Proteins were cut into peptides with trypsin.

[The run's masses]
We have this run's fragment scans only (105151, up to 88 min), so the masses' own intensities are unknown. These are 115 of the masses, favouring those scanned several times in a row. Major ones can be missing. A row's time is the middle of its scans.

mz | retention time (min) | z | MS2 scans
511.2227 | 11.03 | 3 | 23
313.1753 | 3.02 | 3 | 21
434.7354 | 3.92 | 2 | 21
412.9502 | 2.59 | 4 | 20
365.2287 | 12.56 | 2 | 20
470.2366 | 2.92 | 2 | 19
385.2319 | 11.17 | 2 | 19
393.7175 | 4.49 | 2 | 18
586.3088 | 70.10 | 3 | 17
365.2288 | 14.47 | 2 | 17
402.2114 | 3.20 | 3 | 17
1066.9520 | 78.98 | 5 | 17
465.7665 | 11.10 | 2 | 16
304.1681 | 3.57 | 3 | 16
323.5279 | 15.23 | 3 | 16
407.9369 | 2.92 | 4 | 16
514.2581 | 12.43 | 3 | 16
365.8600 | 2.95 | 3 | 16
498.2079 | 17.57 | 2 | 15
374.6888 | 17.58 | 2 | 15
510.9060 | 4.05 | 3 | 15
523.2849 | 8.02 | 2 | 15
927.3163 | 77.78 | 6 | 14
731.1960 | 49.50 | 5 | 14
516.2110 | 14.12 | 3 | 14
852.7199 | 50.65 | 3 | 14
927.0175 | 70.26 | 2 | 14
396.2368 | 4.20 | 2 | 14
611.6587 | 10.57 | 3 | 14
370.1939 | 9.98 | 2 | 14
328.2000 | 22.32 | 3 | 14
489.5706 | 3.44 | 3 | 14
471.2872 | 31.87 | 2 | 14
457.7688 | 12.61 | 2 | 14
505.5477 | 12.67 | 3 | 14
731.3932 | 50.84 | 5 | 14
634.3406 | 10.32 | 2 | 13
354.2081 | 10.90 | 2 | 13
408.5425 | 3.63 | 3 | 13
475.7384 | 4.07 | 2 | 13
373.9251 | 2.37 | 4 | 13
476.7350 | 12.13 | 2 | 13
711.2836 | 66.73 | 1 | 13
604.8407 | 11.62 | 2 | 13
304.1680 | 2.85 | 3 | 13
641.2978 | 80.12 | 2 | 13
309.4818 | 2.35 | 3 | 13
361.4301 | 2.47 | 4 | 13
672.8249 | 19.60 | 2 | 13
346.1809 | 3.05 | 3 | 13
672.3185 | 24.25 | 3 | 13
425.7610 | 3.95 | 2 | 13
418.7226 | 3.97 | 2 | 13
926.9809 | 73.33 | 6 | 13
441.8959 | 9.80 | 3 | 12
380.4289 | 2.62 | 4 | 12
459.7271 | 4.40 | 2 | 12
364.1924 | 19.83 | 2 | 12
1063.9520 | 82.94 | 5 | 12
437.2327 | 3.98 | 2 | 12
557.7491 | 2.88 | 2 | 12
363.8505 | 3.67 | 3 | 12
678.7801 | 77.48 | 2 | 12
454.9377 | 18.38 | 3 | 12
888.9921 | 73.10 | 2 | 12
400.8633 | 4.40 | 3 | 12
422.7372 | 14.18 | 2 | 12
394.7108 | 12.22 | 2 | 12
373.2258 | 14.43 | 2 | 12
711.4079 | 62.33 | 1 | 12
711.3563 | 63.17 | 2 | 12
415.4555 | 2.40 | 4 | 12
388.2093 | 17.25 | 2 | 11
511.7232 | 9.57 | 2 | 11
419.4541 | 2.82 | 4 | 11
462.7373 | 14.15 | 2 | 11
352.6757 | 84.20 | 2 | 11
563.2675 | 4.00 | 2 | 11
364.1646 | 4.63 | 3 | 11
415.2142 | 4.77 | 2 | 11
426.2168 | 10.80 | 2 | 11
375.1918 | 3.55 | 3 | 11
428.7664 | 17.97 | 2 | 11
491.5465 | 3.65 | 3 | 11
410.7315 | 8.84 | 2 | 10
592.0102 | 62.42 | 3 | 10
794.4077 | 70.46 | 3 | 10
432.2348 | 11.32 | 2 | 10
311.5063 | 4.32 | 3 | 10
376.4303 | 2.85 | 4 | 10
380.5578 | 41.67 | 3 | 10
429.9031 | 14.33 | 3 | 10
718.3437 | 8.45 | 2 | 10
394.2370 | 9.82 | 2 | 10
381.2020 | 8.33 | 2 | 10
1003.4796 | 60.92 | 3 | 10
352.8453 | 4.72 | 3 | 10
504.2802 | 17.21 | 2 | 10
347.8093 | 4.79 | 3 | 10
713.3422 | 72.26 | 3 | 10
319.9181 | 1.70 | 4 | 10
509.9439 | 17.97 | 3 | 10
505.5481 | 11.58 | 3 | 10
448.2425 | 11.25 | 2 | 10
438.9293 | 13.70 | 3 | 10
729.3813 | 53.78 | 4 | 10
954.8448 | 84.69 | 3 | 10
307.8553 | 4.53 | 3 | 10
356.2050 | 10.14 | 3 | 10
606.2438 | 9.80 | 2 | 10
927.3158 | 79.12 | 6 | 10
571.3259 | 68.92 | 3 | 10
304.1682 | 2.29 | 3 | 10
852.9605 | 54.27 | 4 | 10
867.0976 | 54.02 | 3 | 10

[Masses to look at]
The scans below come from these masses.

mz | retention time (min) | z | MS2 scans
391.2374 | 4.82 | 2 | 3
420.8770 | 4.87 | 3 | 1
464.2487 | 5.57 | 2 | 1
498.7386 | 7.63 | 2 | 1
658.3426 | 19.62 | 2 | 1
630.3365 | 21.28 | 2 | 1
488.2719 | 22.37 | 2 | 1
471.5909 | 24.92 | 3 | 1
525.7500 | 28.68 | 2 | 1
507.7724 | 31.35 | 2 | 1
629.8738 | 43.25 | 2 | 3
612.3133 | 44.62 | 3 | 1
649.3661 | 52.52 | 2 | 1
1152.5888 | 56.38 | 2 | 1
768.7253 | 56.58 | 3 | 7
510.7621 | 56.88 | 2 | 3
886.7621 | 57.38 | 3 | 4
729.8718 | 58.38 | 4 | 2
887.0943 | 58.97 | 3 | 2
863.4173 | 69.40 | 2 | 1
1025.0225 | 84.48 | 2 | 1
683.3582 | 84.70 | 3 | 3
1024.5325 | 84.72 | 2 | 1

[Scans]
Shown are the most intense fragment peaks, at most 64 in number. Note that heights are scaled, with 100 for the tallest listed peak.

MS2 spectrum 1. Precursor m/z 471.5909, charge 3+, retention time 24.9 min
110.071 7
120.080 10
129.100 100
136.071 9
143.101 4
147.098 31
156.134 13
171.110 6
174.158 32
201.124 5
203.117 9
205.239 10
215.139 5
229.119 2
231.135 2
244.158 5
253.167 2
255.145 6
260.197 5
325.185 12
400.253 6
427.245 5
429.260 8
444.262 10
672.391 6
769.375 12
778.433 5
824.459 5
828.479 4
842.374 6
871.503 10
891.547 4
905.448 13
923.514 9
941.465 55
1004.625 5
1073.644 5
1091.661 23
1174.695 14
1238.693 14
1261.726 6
Identified fragments: 260.20 -> y2 +LK; 891.55 -> y7; 1004.63 -> y8 +L; 1091.66 -> y9 +S; 1238.69 -> y10 +M(+15.99); 905.45 -> b8; 1073.64 -> y9-18; 1174.70 -> y10-64; 1261.73 -> y11-64; 120.08 -> imm F
Candidate sequences:
1. SSM(+15.99)SLVRQFTLK - 99%

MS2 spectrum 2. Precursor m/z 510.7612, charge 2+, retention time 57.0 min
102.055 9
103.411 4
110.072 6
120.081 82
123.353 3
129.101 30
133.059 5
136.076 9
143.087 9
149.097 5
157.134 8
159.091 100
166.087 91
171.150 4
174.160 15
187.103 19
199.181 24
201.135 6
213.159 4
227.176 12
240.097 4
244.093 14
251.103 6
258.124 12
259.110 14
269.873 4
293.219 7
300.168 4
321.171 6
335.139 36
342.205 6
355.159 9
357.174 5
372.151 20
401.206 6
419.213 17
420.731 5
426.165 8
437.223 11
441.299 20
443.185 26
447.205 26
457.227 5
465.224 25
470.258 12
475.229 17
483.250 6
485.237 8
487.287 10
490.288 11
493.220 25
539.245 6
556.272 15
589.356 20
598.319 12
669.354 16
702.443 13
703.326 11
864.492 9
Identified fragments: 166.09 -> y1 +F; 227.18 -> b2 +II; 342.21 -> b3 +D; 470.26 -> b4 +Q; 598.32 -> b5 +Q; 669.35 -> b6 +A; 199.18 -> a2; 357.17 -> int IDQ; 372.15 -> int DQQ; 485.24 -> int IDQQ; 120.08 -> imm F; 159.09 -> imm W
Candidate sequences:
1. IIDQQAWF - 98%

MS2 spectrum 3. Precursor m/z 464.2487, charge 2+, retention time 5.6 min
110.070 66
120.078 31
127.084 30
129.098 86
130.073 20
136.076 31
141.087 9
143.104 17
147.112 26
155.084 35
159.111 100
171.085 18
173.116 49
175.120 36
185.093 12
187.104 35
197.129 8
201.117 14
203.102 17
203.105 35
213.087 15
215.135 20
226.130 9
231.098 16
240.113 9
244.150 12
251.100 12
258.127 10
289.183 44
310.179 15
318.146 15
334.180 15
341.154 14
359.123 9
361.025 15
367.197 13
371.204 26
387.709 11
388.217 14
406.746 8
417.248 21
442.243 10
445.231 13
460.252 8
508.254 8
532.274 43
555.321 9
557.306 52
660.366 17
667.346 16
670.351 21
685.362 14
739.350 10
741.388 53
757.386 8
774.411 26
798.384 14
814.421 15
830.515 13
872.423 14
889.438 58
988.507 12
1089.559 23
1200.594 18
Identified fragments: 147.11 -> y1 +K; 371.20 -> y3 +HS; 555.32 -> y5 +AI; 670.35 -> y6 +D; 741.39 -> y7 +A; 187.10 -> b2 +SV; 159.11 -> a2; 110.07 -> imm H
Candidate sequences:
1. SVADAIHSK - 98%

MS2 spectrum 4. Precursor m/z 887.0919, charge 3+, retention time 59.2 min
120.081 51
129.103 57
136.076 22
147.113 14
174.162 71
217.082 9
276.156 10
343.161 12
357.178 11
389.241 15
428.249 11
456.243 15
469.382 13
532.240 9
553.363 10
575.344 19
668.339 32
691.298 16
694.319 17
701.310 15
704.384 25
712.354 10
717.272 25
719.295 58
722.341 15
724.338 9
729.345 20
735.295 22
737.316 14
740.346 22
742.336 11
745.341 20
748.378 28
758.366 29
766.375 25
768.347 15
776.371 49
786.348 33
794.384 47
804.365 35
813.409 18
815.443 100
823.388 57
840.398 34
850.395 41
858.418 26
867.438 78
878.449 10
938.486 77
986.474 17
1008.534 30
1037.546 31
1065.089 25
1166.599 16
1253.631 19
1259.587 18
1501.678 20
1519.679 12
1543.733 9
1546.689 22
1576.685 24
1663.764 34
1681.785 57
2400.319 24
Identified fragments: 147.11 -> y1 +K; 276.16 -> y2 +E; 389.24 -> y3 +L; 575.34 -> y5 +SV; 704.38 -> y6 +E; 867.44 -> y7 +Y; 938.49 -> y8 +A; 1037.55 -> y9 +V; 1166.60 -> y10 +E; 1253.63 -> y11 +S; 758.37 -> y13^2+ +DF; 357.18 -> b4; 456.24 -> b5 +V; 745.34 -> b8 +SSD; 858.42 -> b9 +I; 986.47 -> b10 +Q; 1259.59 -> b13 +GTD; 129.10 -> y1-18; 840.40 -> b9-18; 428.25 -> a5; 120.08 -> imm F; 136.08 -> imm Y
Candidate sequences:
1. ALN(+0.98)GVSSDIQGTDFSEVAYESVLEK - 95%

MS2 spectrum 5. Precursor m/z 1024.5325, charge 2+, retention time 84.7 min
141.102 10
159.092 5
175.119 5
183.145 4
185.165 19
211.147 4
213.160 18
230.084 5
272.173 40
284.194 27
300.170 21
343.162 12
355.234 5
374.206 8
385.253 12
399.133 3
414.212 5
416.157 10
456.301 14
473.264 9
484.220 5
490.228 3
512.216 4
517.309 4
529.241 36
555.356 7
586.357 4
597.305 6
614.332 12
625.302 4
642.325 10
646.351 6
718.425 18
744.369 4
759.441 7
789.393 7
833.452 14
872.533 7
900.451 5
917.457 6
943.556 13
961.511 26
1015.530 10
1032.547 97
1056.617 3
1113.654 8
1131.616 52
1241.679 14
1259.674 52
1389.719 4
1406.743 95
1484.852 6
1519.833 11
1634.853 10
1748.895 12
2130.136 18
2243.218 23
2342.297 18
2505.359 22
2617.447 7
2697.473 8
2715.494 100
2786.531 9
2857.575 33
Identified fragments: 175.12 -> y1 +R; 272.17 -> y2 +P; 385.25 -> y3 +L; 555.36 -> y5 +VA; 718.43 -> y6 +Y; 833.45 -> y7 +D; 961.51 -> y8 +Q; 1032.55 -> y9 +A; 1131.62 -> y10 +V; 1259.67 -> y11 +Q; 1406.74 -> y12 +F; 1519.83 -> y13 +I; 1634.85 -> y14 +D; 1748.90 -> y15 +N; 300.17 -> b2 +LW; 414.21 -> b3 +N; 529.24 -> b4 +D; 642.33 -> b5 +I; 789.39 -> b6 +F; 917.46 -> b7 +Q; 1389.72 -> y12-17; 512.22 -> b4-17; 625.30 -> b5-17; 614.33 -> a5; 1015.53 -> parent-18^2+; 343.16 -> int NDI; 416.16 -> int WND; 490.23 -> int NDIF; 159.09 -> imm W
Candidate sequences:
1. LWNDIFQVAQDYVALPR - 99%

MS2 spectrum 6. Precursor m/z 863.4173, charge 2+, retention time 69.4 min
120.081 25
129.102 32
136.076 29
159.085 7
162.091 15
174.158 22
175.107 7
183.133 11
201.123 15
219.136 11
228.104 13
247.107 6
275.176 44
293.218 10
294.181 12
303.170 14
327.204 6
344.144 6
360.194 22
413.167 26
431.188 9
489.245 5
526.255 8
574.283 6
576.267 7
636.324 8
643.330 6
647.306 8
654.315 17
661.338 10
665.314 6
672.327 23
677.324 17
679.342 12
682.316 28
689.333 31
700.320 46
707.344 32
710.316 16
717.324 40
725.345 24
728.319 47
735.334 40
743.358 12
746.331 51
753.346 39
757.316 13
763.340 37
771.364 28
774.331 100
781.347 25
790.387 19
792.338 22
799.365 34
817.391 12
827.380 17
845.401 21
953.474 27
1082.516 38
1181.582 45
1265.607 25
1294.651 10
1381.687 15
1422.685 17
Identified fragments: 360.19 -> y3 +ANR; 489.25 -> y4 +E; 576.27 -> y5 +S; 677.32 -> y6 +T; 953.47 -> y8 +YL; 1082.52 -> y9 +E; 1181.58 -> y10 +V; 1294.65 -> y11 +I; 1381.69 -> y12 +S; 344.14 -> b3 +DDI; 643.33 -> b6 +SIV; 413.17 -> b4-18; 526.26 -> b5-18; 136.08 -> imm Y
Candidate sequences:
1. DDISIVEYLTSEANR selected as M+1 - 99%

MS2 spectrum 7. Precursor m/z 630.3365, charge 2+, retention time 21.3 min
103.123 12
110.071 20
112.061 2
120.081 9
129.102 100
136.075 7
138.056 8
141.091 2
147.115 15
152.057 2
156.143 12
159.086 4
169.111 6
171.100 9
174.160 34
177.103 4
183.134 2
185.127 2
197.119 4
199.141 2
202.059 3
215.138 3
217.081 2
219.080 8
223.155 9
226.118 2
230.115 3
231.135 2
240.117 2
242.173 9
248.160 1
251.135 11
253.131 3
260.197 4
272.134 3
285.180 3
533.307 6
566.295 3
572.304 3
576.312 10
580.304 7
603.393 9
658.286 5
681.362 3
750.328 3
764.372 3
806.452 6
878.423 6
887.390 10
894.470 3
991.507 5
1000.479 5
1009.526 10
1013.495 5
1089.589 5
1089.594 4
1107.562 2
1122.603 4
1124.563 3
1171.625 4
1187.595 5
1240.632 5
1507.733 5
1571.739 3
Identified fragments: 147.12 -> y1 +K; 260.20 -> y2 +L; 1009.53 -> y8; 1122.60 -> y9 +L; 658.29 -> b5; 887.39 -> b7 +TQ; 1000.48 -> b8 +I; 129.10 -> y1-18; 991.51 -> y8-18; 223.16 -> a2; 110.07 -> imm H; 136.08 -> imm Y
Candidate sequences:
1. HLDYETQILK - 99%

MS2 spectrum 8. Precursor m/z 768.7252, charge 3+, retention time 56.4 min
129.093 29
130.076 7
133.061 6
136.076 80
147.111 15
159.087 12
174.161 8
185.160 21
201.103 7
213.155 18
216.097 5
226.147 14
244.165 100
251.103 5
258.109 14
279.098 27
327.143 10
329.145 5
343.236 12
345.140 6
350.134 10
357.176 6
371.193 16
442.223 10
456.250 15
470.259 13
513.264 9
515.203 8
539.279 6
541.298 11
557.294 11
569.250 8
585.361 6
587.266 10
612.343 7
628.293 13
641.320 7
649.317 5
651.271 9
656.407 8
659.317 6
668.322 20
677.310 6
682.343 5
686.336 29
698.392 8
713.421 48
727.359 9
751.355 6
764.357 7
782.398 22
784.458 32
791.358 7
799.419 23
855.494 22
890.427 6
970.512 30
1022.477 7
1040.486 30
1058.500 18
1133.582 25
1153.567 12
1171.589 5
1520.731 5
Identified fragments: 147.11 -> y1 +K; 244.17 -> y2 +P; 343.24 -> y3 +V; 585.36 -> y5 +EL; 656.41 -> y6 +A; 713.42 -> y7 +G; 784.46 -> y8 +A; 855.49 -> y9 +A; 970.51 -> y10 +D; 1133.58 -> y11 +Y; 456.25 -> b4; 557.29 -> b5 +T; 686.34 -> b6 +E; 799.42 -> b7 +I; 1058.50 -> b10 +GDS; 1171.59 -> b11 +I; 1520.73 -> b14 +YDA; 539.28 -> b5-18; 668.32 -> b6-18; 782.40 -> b7-17; 1040.49 -> b10-18; 1153.57 -> b11-18; 216.10 -> int NT; 251.10 -> int YD-28; 258.11 -> int DAA; 279.10 -> int YD; 329.15 -> int AGAE; 345.14 -> int ENT; 350.13 -> int YDA; 357.18 -> int LEN; 371.19 -> int GAEL; 136.08 -> imm Y
Candidate sequences:
1. VLENTEIGDSIYDAAGAELVPK - 99%

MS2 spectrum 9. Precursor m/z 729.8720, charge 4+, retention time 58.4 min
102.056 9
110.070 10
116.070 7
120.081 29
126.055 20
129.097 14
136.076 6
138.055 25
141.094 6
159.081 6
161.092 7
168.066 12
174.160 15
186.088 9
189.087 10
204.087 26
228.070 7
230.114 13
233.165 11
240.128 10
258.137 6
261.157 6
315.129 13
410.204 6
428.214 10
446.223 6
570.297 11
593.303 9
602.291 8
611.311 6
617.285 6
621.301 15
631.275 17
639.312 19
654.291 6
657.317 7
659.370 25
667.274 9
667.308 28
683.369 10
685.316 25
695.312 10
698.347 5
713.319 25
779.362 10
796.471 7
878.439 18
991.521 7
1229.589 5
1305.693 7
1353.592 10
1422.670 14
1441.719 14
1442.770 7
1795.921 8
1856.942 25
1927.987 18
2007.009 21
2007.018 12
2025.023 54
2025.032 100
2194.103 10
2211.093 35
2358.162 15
Identified fragments: 570.30 -> y5; 796.47 -> y7 +LI; 1305.69 -> y11; 1442.77 -> y12 +H; 878.44 -> y15^2+ +NAQ; 1856.94 -> y16 +T; 1927.99 -> y17 +A; 2025.03 -> y18 +P; 2211.09 -> y20 +GE; 2358.16 -> y21 +F; 189.09 -> b2 +ST; 446.22 -> b5 +GSI; 116.07 -> y2-17^2+; 2007.02 -> y18-18; 315.13 -> b4-18; 428.21 -> b5-18; 161.09 -> a2; 102.06 -> imm E; 110.07 -> imm H; 120.08 -> imm F
Candidate sequences:
1. STGSILFGEPATNAQHSFFQLIHQGTK - 45%
2. STGSILFGEPATNAQHSFFQLLHQGTK - 45%
Mass alone cannot separate the I and L versions.

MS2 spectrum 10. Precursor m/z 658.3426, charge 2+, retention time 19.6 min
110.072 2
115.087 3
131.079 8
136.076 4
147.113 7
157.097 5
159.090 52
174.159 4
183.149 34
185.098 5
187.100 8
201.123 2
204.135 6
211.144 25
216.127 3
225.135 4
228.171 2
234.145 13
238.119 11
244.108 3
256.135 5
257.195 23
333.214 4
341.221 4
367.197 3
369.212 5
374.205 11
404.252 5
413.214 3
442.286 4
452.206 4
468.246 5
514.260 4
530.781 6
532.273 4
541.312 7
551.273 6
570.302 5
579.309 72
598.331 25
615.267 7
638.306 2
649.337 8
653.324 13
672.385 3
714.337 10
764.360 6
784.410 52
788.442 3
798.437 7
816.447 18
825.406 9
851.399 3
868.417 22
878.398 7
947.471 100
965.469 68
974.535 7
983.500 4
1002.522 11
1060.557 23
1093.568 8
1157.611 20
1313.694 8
Identified fragments: 147.11 -> y1 +K; 234.15 -> y2 +S; 333.21 -> y3 +V; 404.25 -> y4 +A; 541.31 -> y5 +H; 598.33 -> y6 +G; 784.41 -> y7 +W; 947.47 -> y8 +Y; 1060.56 -> y9 +L; 530.78 -> y9^2+; 1157.61 -> y10 +P; 579.31 -> y10^2+; 369.21 -> b4; 532.27 -> b5 +Y; 570.30 -> y10-18^2+; 238.12 -> b3-18; 514.26 -> b5-18; 965.47 -> b9-18; 131.08 -> a2; 341.22 -> a4; 649.34 -> parent-18^2+; 183.15 -> int PL-28; 211.14 -> int PL; 244.11 -> int WG; 374.21 -> int PLY; 452.21 -> int WGHA; 110.07 -> imm H; 136.08 -> imm Y; 159.09 -> imm W
Candidate sequences:
1. GTPLYWGHAVSK - 99%

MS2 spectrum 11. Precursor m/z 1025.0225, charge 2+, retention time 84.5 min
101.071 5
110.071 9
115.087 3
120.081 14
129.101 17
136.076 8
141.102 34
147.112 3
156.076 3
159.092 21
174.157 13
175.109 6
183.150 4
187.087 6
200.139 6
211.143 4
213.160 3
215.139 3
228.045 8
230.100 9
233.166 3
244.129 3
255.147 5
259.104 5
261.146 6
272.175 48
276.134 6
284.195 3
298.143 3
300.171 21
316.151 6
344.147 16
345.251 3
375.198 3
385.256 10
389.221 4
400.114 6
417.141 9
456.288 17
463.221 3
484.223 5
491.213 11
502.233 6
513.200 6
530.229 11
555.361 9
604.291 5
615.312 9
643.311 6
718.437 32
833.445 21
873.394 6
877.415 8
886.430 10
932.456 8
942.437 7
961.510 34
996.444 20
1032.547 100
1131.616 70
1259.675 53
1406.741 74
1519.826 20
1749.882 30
Compared with scan 5, this peptide measures about 0.98 Da heavier. Recurring here: that scan's y5, y7, y8, y9, y10, y11, y12 and y13. Shifted by that mass: scan 5's b4 to 530.23, b5 to 643.31, y15 to 1749.88.
Identified fragments: 272.18 -> y2 +PR; 385.26 -> y3 +L; 555.36 -> y5 +VA; 833.45 -> y7 +DY; 961.51 -> y8 +Q; 1032.55 -> y9 +A; 1131.62 -> y10 +V; 1259.68 -> y11 +Q; 1406.74 -> y12 +F; 1519.83 -> y13 +I; 1749.88 -> y15 +N(+0.98)D; 300.17 -> b2 +LW; 530.23 -> b4 +N(+0.98)D; 643.31 -> b5 +I; 255.15 -> y2-17; 513.20 -> b4-17; 502.23 -> a4; 615.31 -> a5; 183.15 -> int LP-28; 211.14 -> int LP; 276.13 -> int FQ; 284.20 -> int VAL; 344.15 -> int N(+0.98)DI; 389.22 -> int IFQ; 417.14 -> int WN(+0.98)D; 491.21 -> int N(+0.98)DIF; 101.07 -> imm Q; 120.08 -> imm F; 136.08 -> imm Y; 159.09 -> imm W
Candidate sequences:
1. LWN(+0.98)DIFQVAQDYVALPR - 95%

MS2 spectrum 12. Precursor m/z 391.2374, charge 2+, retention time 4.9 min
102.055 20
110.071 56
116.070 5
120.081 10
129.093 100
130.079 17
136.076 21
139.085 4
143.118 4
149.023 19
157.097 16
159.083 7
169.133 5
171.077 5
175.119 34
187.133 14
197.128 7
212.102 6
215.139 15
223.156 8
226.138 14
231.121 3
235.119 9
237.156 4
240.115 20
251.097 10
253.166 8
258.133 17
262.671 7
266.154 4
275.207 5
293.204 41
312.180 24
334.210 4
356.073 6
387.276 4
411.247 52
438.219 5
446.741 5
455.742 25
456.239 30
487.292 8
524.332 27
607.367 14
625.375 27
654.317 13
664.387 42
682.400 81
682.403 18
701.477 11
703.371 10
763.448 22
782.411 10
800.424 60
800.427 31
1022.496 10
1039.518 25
Identified fragments: 175.12 -> y1 +R; 312.18 -> y2 +H; 411.25 -> y3 +V; 524.33 -> y4 +I; 262.67 -> y4^2+; 625.38 -> y5 +T; 682.40 -> y6 +G; 157.10 -> b2 +VG; 607.37 -> b6; 664.39 -> y6-18; 139.09 -> b2-18; 110.07 -> imm H
Candidate sequences:
1. VGTIVHR - 99%

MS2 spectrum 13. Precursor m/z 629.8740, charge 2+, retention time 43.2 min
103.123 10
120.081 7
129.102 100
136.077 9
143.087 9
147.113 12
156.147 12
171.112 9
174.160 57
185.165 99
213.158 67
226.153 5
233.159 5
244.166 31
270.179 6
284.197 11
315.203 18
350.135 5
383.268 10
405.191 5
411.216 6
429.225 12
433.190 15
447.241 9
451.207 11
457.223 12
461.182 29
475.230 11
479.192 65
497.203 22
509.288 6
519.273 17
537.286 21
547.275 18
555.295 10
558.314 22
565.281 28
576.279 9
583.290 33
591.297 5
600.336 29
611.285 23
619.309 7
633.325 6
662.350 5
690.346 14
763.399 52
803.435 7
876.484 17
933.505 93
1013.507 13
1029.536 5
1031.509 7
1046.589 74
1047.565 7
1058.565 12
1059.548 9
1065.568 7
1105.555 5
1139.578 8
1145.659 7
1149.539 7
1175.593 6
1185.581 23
Identified fragments: 147.11 -> y1 +K; 244.17 -> y2 +P; 315.20 -> y3 +A; 600.34 -> y6 +GEV; 763.40 -> y7 +Y; 876.48 -> y8 +L; 933.51 -> y9 +G; 1046.59 -> y10 +I; 1145.66 -> y11 +V; 213.16 -> b2 +IV; 383.27 -> b4 +IG; 129.10 -> y1-18; 226.15 -> y2-18; 185.17 -> a2; 171.11 -> int IG; 284.20 -> int IGL; 350.14 -> int YGE; 136.08 -> imm Y
Candidate sequences:
1. IVIGLYGEVAPK - 99%

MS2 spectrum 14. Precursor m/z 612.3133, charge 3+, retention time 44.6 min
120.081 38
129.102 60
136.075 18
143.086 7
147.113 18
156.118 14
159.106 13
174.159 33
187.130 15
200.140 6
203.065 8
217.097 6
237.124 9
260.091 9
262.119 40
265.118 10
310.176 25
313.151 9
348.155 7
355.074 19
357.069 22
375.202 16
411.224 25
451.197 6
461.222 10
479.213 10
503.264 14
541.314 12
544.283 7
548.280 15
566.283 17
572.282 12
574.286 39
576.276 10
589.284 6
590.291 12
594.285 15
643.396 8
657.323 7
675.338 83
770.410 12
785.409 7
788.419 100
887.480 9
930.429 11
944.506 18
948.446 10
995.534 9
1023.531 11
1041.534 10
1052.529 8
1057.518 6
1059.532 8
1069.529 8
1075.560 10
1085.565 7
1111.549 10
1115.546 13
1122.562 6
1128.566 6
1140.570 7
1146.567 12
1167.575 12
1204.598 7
Identified fragments: 147.11 -> y1 +K; 310.18 -> y2 +Y; 411.22 -> y3 +T; 574.29 -> y4 +Y; 675.34 -> y5 +T; 788.42 -> y6 +L; 887.48 -> y7 +V; 944.51 -> y8 +G; 1059.53 -> y9 +D; 1146.57 -> y10 +S; 262.12 -> b2 +FN; 375.20 -> b3 +I; 503.26 -> b4 +Q; 590.29 -> b5 +S; 948.45 -> b9; 129.10 -> y1-18; 657.32 -> y5-18; 770.41 -> y6-18; 1041.53 -> y9-18; 1128.57 -> y10-18; 572.28 -> b5-18; 930.43 -> b9-18; 203.07 -> int SD; 237.12 -> int TY-28; 265.12 -> int TY; 120.08 -> imm F; 136.08 -> imm Y
Candidate sequences:
1. FNIQSVSDGVLTYTYK - 99%

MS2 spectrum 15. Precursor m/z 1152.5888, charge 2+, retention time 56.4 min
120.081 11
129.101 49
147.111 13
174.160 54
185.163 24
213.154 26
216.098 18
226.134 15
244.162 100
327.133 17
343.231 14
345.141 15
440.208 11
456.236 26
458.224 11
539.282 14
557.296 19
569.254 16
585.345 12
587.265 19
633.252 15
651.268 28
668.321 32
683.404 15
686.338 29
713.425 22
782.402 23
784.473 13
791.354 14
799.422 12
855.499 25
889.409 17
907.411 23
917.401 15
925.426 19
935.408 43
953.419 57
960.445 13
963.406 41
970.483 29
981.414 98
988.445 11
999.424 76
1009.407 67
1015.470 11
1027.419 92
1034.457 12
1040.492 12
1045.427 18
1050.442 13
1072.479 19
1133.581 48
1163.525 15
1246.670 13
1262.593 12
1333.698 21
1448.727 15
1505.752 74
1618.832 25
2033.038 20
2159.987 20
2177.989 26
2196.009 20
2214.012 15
Same neutral mass as scan 8, at another charge and at about the same time. Shared peaks include scan 8's b6, b7, y1, y2, y3, y7, y9 and y11.
Identified fragments: 147.11 -> y1 +K; 244.16 -> y2 +P; 343.23 -> y3 +V; 713.43 -> y7; 855.50 -> y9 +AA; 1133.58 -> y11 +YD; 1246.67 -> y12 +I; 1333.70 -> y13 +S; 1448.73 -> y14 +D; 1505.75 -> y15 +G; 1618.83 -> y16 +I; 557.30 -> b5; 686.34 -> b6 +E; 799.42 -> b7 +I; 129.10 -> y1-18; 539.28 -> b5-18; 668.32 -> b6-18; 782.40 -> b7-17; 1040.49 -> b10-18; 185.16 -> a2; 327.13 -> int ENT-18; 345.14 -> int ENT; 458.22 -> int LENT
Candidate sequences:
1. VLENTEIGDSIYDAAGAELVPK - 99%

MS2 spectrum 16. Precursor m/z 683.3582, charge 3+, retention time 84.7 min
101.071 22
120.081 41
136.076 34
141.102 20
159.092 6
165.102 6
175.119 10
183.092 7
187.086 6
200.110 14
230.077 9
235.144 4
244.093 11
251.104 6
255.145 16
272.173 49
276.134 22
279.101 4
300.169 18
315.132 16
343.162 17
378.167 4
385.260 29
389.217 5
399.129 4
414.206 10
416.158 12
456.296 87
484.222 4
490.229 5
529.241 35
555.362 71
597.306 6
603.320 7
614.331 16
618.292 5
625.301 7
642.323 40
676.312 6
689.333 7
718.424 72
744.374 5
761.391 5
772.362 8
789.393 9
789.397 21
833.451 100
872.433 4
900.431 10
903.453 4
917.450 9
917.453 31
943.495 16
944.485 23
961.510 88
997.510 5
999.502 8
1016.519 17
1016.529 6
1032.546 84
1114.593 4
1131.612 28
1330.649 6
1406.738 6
The same neutral mass as scan 5, in a different charge state and at about the same time. Shared peaks include that scan's y3, y5, y6, y7, y8, y9, y10 and y12.
Identified fragments: 175.12 -> y1 +R; 272.17 -> y2 +P; 385.26 -> y3 +L; 456.30 -> y4 +A; 555.36 -> y5 +V; 718.42 -> y6 +Y; 833.45 -> y7 +D; 961.51 -> y8 +Q; 1032.55 -> y9 +A; 1131.61 -> y10 +V; 1406.74 -> y12 +FQ; 300.17 -> b2 +LW; 529.24 -> b4 +ND; 642.32 -> b5 +I; 789.39 -> b6 +F; 917.45 -> b7 +Q; 1016.52 -> b8 +V; 1330.65 -> b11 +AQD; 255.15 -> y2-17; 943.50 -> y8-18; 944.49 -> y8-17; 1114.59 -> y10-17; 625.30 -> b5-17; 772.36 -> b6-17; 900.43 -> b7-17; 999.50 -> b8-17; 614.33 -> a5; 230.08 -> int ND; 244.09 -> int QD; 276.13 -> int FQ; 315.13 -> int AQD; 343.16 -> int NDI; 378.17 -> int DYV; 389.22 -> int IFQ; 416.16 -> int WND; 490.23 -> int NDIF; 101.07 -> imm Q; 120.08 -> imm F; 136.08 -> imm Y; 159.09 -> imm W
Candidate sequences:
1. LWNDIFQVAQDYVALPR - 99%

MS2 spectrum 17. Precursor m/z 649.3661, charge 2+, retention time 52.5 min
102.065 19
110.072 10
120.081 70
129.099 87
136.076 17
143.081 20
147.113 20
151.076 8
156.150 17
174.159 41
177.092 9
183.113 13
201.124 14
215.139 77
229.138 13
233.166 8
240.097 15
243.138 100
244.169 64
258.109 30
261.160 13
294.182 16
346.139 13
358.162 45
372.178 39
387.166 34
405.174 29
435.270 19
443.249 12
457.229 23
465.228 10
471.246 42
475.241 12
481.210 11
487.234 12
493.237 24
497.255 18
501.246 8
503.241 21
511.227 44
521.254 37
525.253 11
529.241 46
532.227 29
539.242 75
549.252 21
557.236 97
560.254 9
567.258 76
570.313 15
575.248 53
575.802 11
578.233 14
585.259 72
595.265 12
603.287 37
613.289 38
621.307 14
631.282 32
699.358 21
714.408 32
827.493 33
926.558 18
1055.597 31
Identified fragments: 147.11 -> y1 +K; 244.17 -> y2 +P; 714.41 -> y6; 827.49 -> y7 +I; 926.56 -> y8 +V; 1055.60 -> y9 +E; 243.14 -> b2 +LE; 372.18 -> b3 +E; 471.25 -> b4 +V; 699.36 -> b6 +ID; 215.14 -> a2; 443.25 -> a4; 358.16 -> int EEV; 457.23 -> int EVID
Candidate sequences:
1. LEEVIDEIIPK - 95%

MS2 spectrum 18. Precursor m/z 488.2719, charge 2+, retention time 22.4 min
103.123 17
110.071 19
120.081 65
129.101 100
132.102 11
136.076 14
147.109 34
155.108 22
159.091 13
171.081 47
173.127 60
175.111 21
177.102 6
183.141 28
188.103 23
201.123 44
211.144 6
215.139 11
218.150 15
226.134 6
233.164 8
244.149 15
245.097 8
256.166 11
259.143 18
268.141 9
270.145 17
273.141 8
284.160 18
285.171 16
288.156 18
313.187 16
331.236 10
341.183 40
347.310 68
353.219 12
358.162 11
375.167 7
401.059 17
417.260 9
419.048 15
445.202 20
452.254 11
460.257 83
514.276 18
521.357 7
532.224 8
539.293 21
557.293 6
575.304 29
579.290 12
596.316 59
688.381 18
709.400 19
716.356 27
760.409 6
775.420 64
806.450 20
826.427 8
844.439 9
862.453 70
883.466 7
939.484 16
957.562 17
Identified fragments: 218.15 -> y2 +AK; 331.24 -> y3 +I; 575.30 -> y5 +ED; 775.42 -> y7 +SI; 862.45 -> y8 +S; 201.12 -> b2 +LS; 288.16 -> b3 +S; 129.10 -> y1-18; 557.29 -> y5-18; 844.44 -> y8-18; 270.15 -> b3-18; 173.13 -> a2; 358.16 -> int IED
Candidate sequences:
1. LSSIEDIAK - 99%

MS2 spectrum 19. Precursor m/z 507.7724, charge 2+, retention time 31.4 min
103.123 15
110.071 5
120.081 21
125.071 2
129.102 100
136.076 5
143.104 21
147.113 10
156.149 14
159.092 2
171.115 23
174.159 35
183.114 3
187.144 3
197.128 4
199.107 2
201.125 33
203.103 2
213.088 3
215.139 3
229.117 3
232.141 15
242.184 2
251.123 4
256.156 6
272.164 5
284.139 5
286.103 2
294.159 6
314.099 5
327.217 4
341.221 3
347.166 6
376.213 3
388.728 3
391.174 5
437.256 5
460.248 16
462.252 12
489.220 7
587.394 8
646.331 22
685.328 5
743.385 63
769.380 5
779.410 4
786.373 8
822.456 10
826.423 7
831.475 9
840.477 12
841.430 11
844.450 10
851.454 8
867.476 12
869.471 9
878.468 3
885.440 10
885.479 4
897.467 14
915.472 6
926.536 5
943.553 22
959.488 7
Identified fragments: 232.14 -> y2 +GR; 347.17 -> y3 +D; 460.25 -> y4 +L; 646.33 -> y5 +W; 743.39 -> y6 +P; 915.47 -> y8 +AT; 171.12 -> b2 +VA; 272.16 -> b3 +T; 826.42 -> y7-18; 897.47 -> y8-18; 159.09 -> imm W
Candidate sequences:
1. VATPWLDGR - 99%

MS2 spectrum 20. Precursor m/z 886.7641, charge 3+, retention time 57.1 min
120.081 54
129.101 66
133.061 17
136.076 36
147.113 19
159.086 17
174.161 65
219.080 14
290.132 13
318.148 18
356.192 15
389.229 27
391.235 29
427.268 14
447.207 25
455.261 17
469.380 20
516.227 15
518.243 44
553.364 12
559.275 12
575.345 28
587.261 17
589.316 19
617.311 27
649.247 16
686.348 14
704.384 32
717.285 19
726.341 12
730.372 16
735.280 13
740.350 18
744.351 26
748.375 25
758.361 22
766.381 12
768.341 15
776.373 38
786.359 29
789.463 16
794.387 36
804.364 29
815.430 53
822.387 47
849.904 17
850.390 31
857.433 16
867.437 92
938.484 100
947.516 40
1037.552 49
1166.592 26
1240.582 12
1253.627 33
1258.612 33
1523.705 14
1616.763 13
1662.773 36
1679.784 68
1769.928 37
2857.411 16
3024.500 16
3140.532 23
Relative to scan 4, the neutral mass is about 0.98 Da lighter. Shared peaks include that scan's y5, y6, y7, y8, y9, y10, y11 and y13^2+. Shifted by that mass: that scan's b4 to 356.19, b5 to 455.26, b8 to 744.35, b9 to 857.43.
Identified fragments: 147.11 -> y1 +K; 575.35 -> y5; 704.38 -> y6 +E; 867.44 -> y7 +Y; 938.48 -> y8 +A; 1037.55 -> y9 +V; 1166.59 -> y10 +E; 1253.63 -> y11 +S; 758.36 -> y13^2+ +DF; 1616.76 -> y14 +T; 356.19 -> b4; 455.26 -> b5 +V; 744.35 -> b8 +SSD; 857.43 -> b9 +I; 129.10 -> y1-18; 726.34 -> b8-18; 1240.58 -> b13-18; 427.27 -> a5; 120.08 -> imm F; 136.08 -> imm Y
Candidate sequences:
1. ALNGVSSDIQGTDFSEVAYESVLEK - 99%

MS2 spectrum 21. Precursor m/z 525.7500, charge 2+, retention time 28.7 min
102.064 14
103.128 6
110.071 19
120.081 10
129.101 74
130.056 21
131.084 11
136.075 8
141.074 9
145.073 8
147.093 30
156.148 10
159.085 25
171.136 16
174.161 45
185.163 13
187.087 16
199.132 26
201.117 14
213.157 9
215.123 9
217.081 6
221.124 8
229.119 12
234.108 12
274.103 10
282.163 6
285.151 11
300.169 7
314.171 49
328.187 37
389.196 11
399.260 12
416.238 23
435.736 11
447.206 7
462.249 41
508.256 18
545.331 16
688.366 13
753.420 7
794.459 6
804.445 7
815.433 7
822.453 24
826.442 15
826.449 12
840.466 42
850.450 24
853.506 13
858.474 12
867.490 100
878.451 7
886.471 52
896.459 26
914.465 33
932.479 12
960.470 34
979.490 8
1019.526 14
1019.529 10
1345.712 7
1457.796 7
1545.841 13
Identified fragments: 234.11 -> y2 +SQ; 300.17 -> b2 +WI; 447.21 -> b3 +M(+15.99); 217.08 -> y2-17; 282.16 -> b2-18
Candidate sequences:
1. WIM(+15.99)AVAESQ - 30%

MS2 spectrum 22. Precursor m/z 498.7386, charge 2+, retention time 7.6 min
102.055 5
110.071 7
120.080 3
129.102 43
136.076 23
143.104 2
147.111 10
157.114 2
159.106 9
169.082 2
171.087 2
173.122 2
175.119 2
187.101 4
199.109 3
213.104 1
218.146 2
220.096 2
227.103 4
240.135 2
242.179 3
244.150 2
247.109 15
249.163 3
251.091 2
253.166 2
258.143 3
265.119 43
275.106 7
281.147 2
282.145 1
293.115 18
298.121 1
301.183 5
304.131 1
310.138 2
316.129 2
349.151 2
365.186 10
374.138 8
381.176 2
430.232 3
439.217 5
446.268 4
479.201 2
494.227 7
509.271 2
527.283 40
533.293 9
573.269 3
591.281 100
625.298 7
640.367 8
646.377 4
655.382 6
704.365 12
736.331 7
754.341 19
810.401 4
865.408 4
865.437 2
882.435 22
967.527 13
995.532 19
Identified fragments: 147.11 -> y1 +K; 218.15 -> y2 +A; 365.19 -> y3 +M(+15.99); 494.23 -> y4 +E; 591.28 -> y5 +P; 704.37 -> y6 +L; 293.12 -> b2 +EY; 129.10 -> y1-18; 430.23 -> y4-64; 527.28 -> y5-64; 573.27 -> y5-18; 640.37 -> y6-64; 275.11 -> b2-18; 102.06 -> a1; 265.12 -> a2; 199.11 -> int PE-28; 227.10 -> int PE; 374.14 -> int PEM(+15.99); 136.08 -> imm Y
Candidate sequences:
1. EYLPEM(+15.99)AK - 99%

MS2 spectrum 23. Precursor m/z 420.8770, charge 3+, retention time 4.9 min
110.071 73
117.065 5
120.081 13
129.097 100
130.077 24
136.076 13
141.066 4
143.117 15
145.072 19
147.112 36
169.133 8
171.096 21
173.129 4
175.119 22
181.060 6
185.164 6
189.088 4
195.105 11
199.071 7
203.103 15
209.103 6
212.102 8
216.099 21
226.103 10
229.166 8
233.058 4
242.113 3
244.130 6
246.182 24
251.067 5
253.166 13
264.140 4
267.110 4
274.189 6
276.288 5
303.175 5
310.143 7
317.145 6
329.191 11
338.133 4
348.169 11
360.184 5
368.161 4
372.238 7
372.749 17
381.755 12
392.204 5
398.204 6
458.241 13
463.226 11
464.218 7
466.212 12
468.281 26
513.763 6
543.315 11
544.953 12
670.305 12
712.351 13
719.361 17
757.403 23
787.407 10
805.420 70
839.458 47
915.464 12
Identified fragments: 147.11 -> y1 +K; 246.18 -> y2 +V; 719.36 -> y6; 360.18 -> y6^2+; 458.24 -> y8^2+ +PV; 216.10 -> b2 +TN; 513.76 -> y9-18^2+; 199.07 -> b2-17; 317.15 -> a3
Candidate sequences:
1. TNEPVDDKDVK selected as M+1 - 98%

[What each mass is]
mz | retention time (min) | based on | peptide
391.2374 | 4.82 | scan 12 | VGTIVHR
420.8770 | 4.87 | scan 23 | TNEPVDDKDVK selected as M+1
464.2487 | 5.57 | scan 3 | SVADAIHSK
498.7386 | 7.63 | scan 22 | EYLPEM(+15.99)AK
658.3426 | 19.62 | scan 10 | GTPLYWGHAVSK
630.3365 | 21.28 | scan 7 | HLDYETQILK
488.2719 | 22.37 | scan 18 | LSSIEDIAK
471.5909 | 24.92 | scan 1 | SSM(+15.99)SLVRQFTLK
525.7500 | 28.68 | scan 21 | WIM(+15.99)AVAESQ (only a guess)
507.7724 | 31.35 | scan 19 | VATPWLDGR
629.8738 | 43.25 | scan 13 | IVIGLYGEVAPK
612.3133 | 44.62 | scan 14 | FNIQSVSDGVLTYTYK
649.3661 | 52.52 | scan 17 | LEEVIDEIIPK
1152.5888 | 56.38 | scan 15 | VLENTEIGDSIYDAAGAELVPK
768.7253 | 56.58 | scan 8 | VLENTEIGDSIYDAAGAELVPK
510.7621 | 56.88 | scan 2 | IIDQQAWF
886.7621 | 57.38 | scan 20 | ALNGVSSDIQGTDFSEVAYESVLEK
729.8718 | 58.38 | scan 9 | STGSILFGEPATNAQHSFFQLIHQGTK (I or L uncertain)
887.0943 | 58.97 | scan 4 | ALN(+0.98)GVSSDIQGTDFSEVAYESVLEK
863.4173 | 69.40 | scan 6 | DDISIVEYLTSEANR selected as M+1
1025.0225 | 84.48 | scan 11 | LWN(+0.98)DIFQVAQDYVALPR
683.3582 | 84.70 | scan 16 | LWNDIFQVAQDYVALPR
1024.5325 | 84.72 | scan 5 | LWNDIFQVAQDYVALPR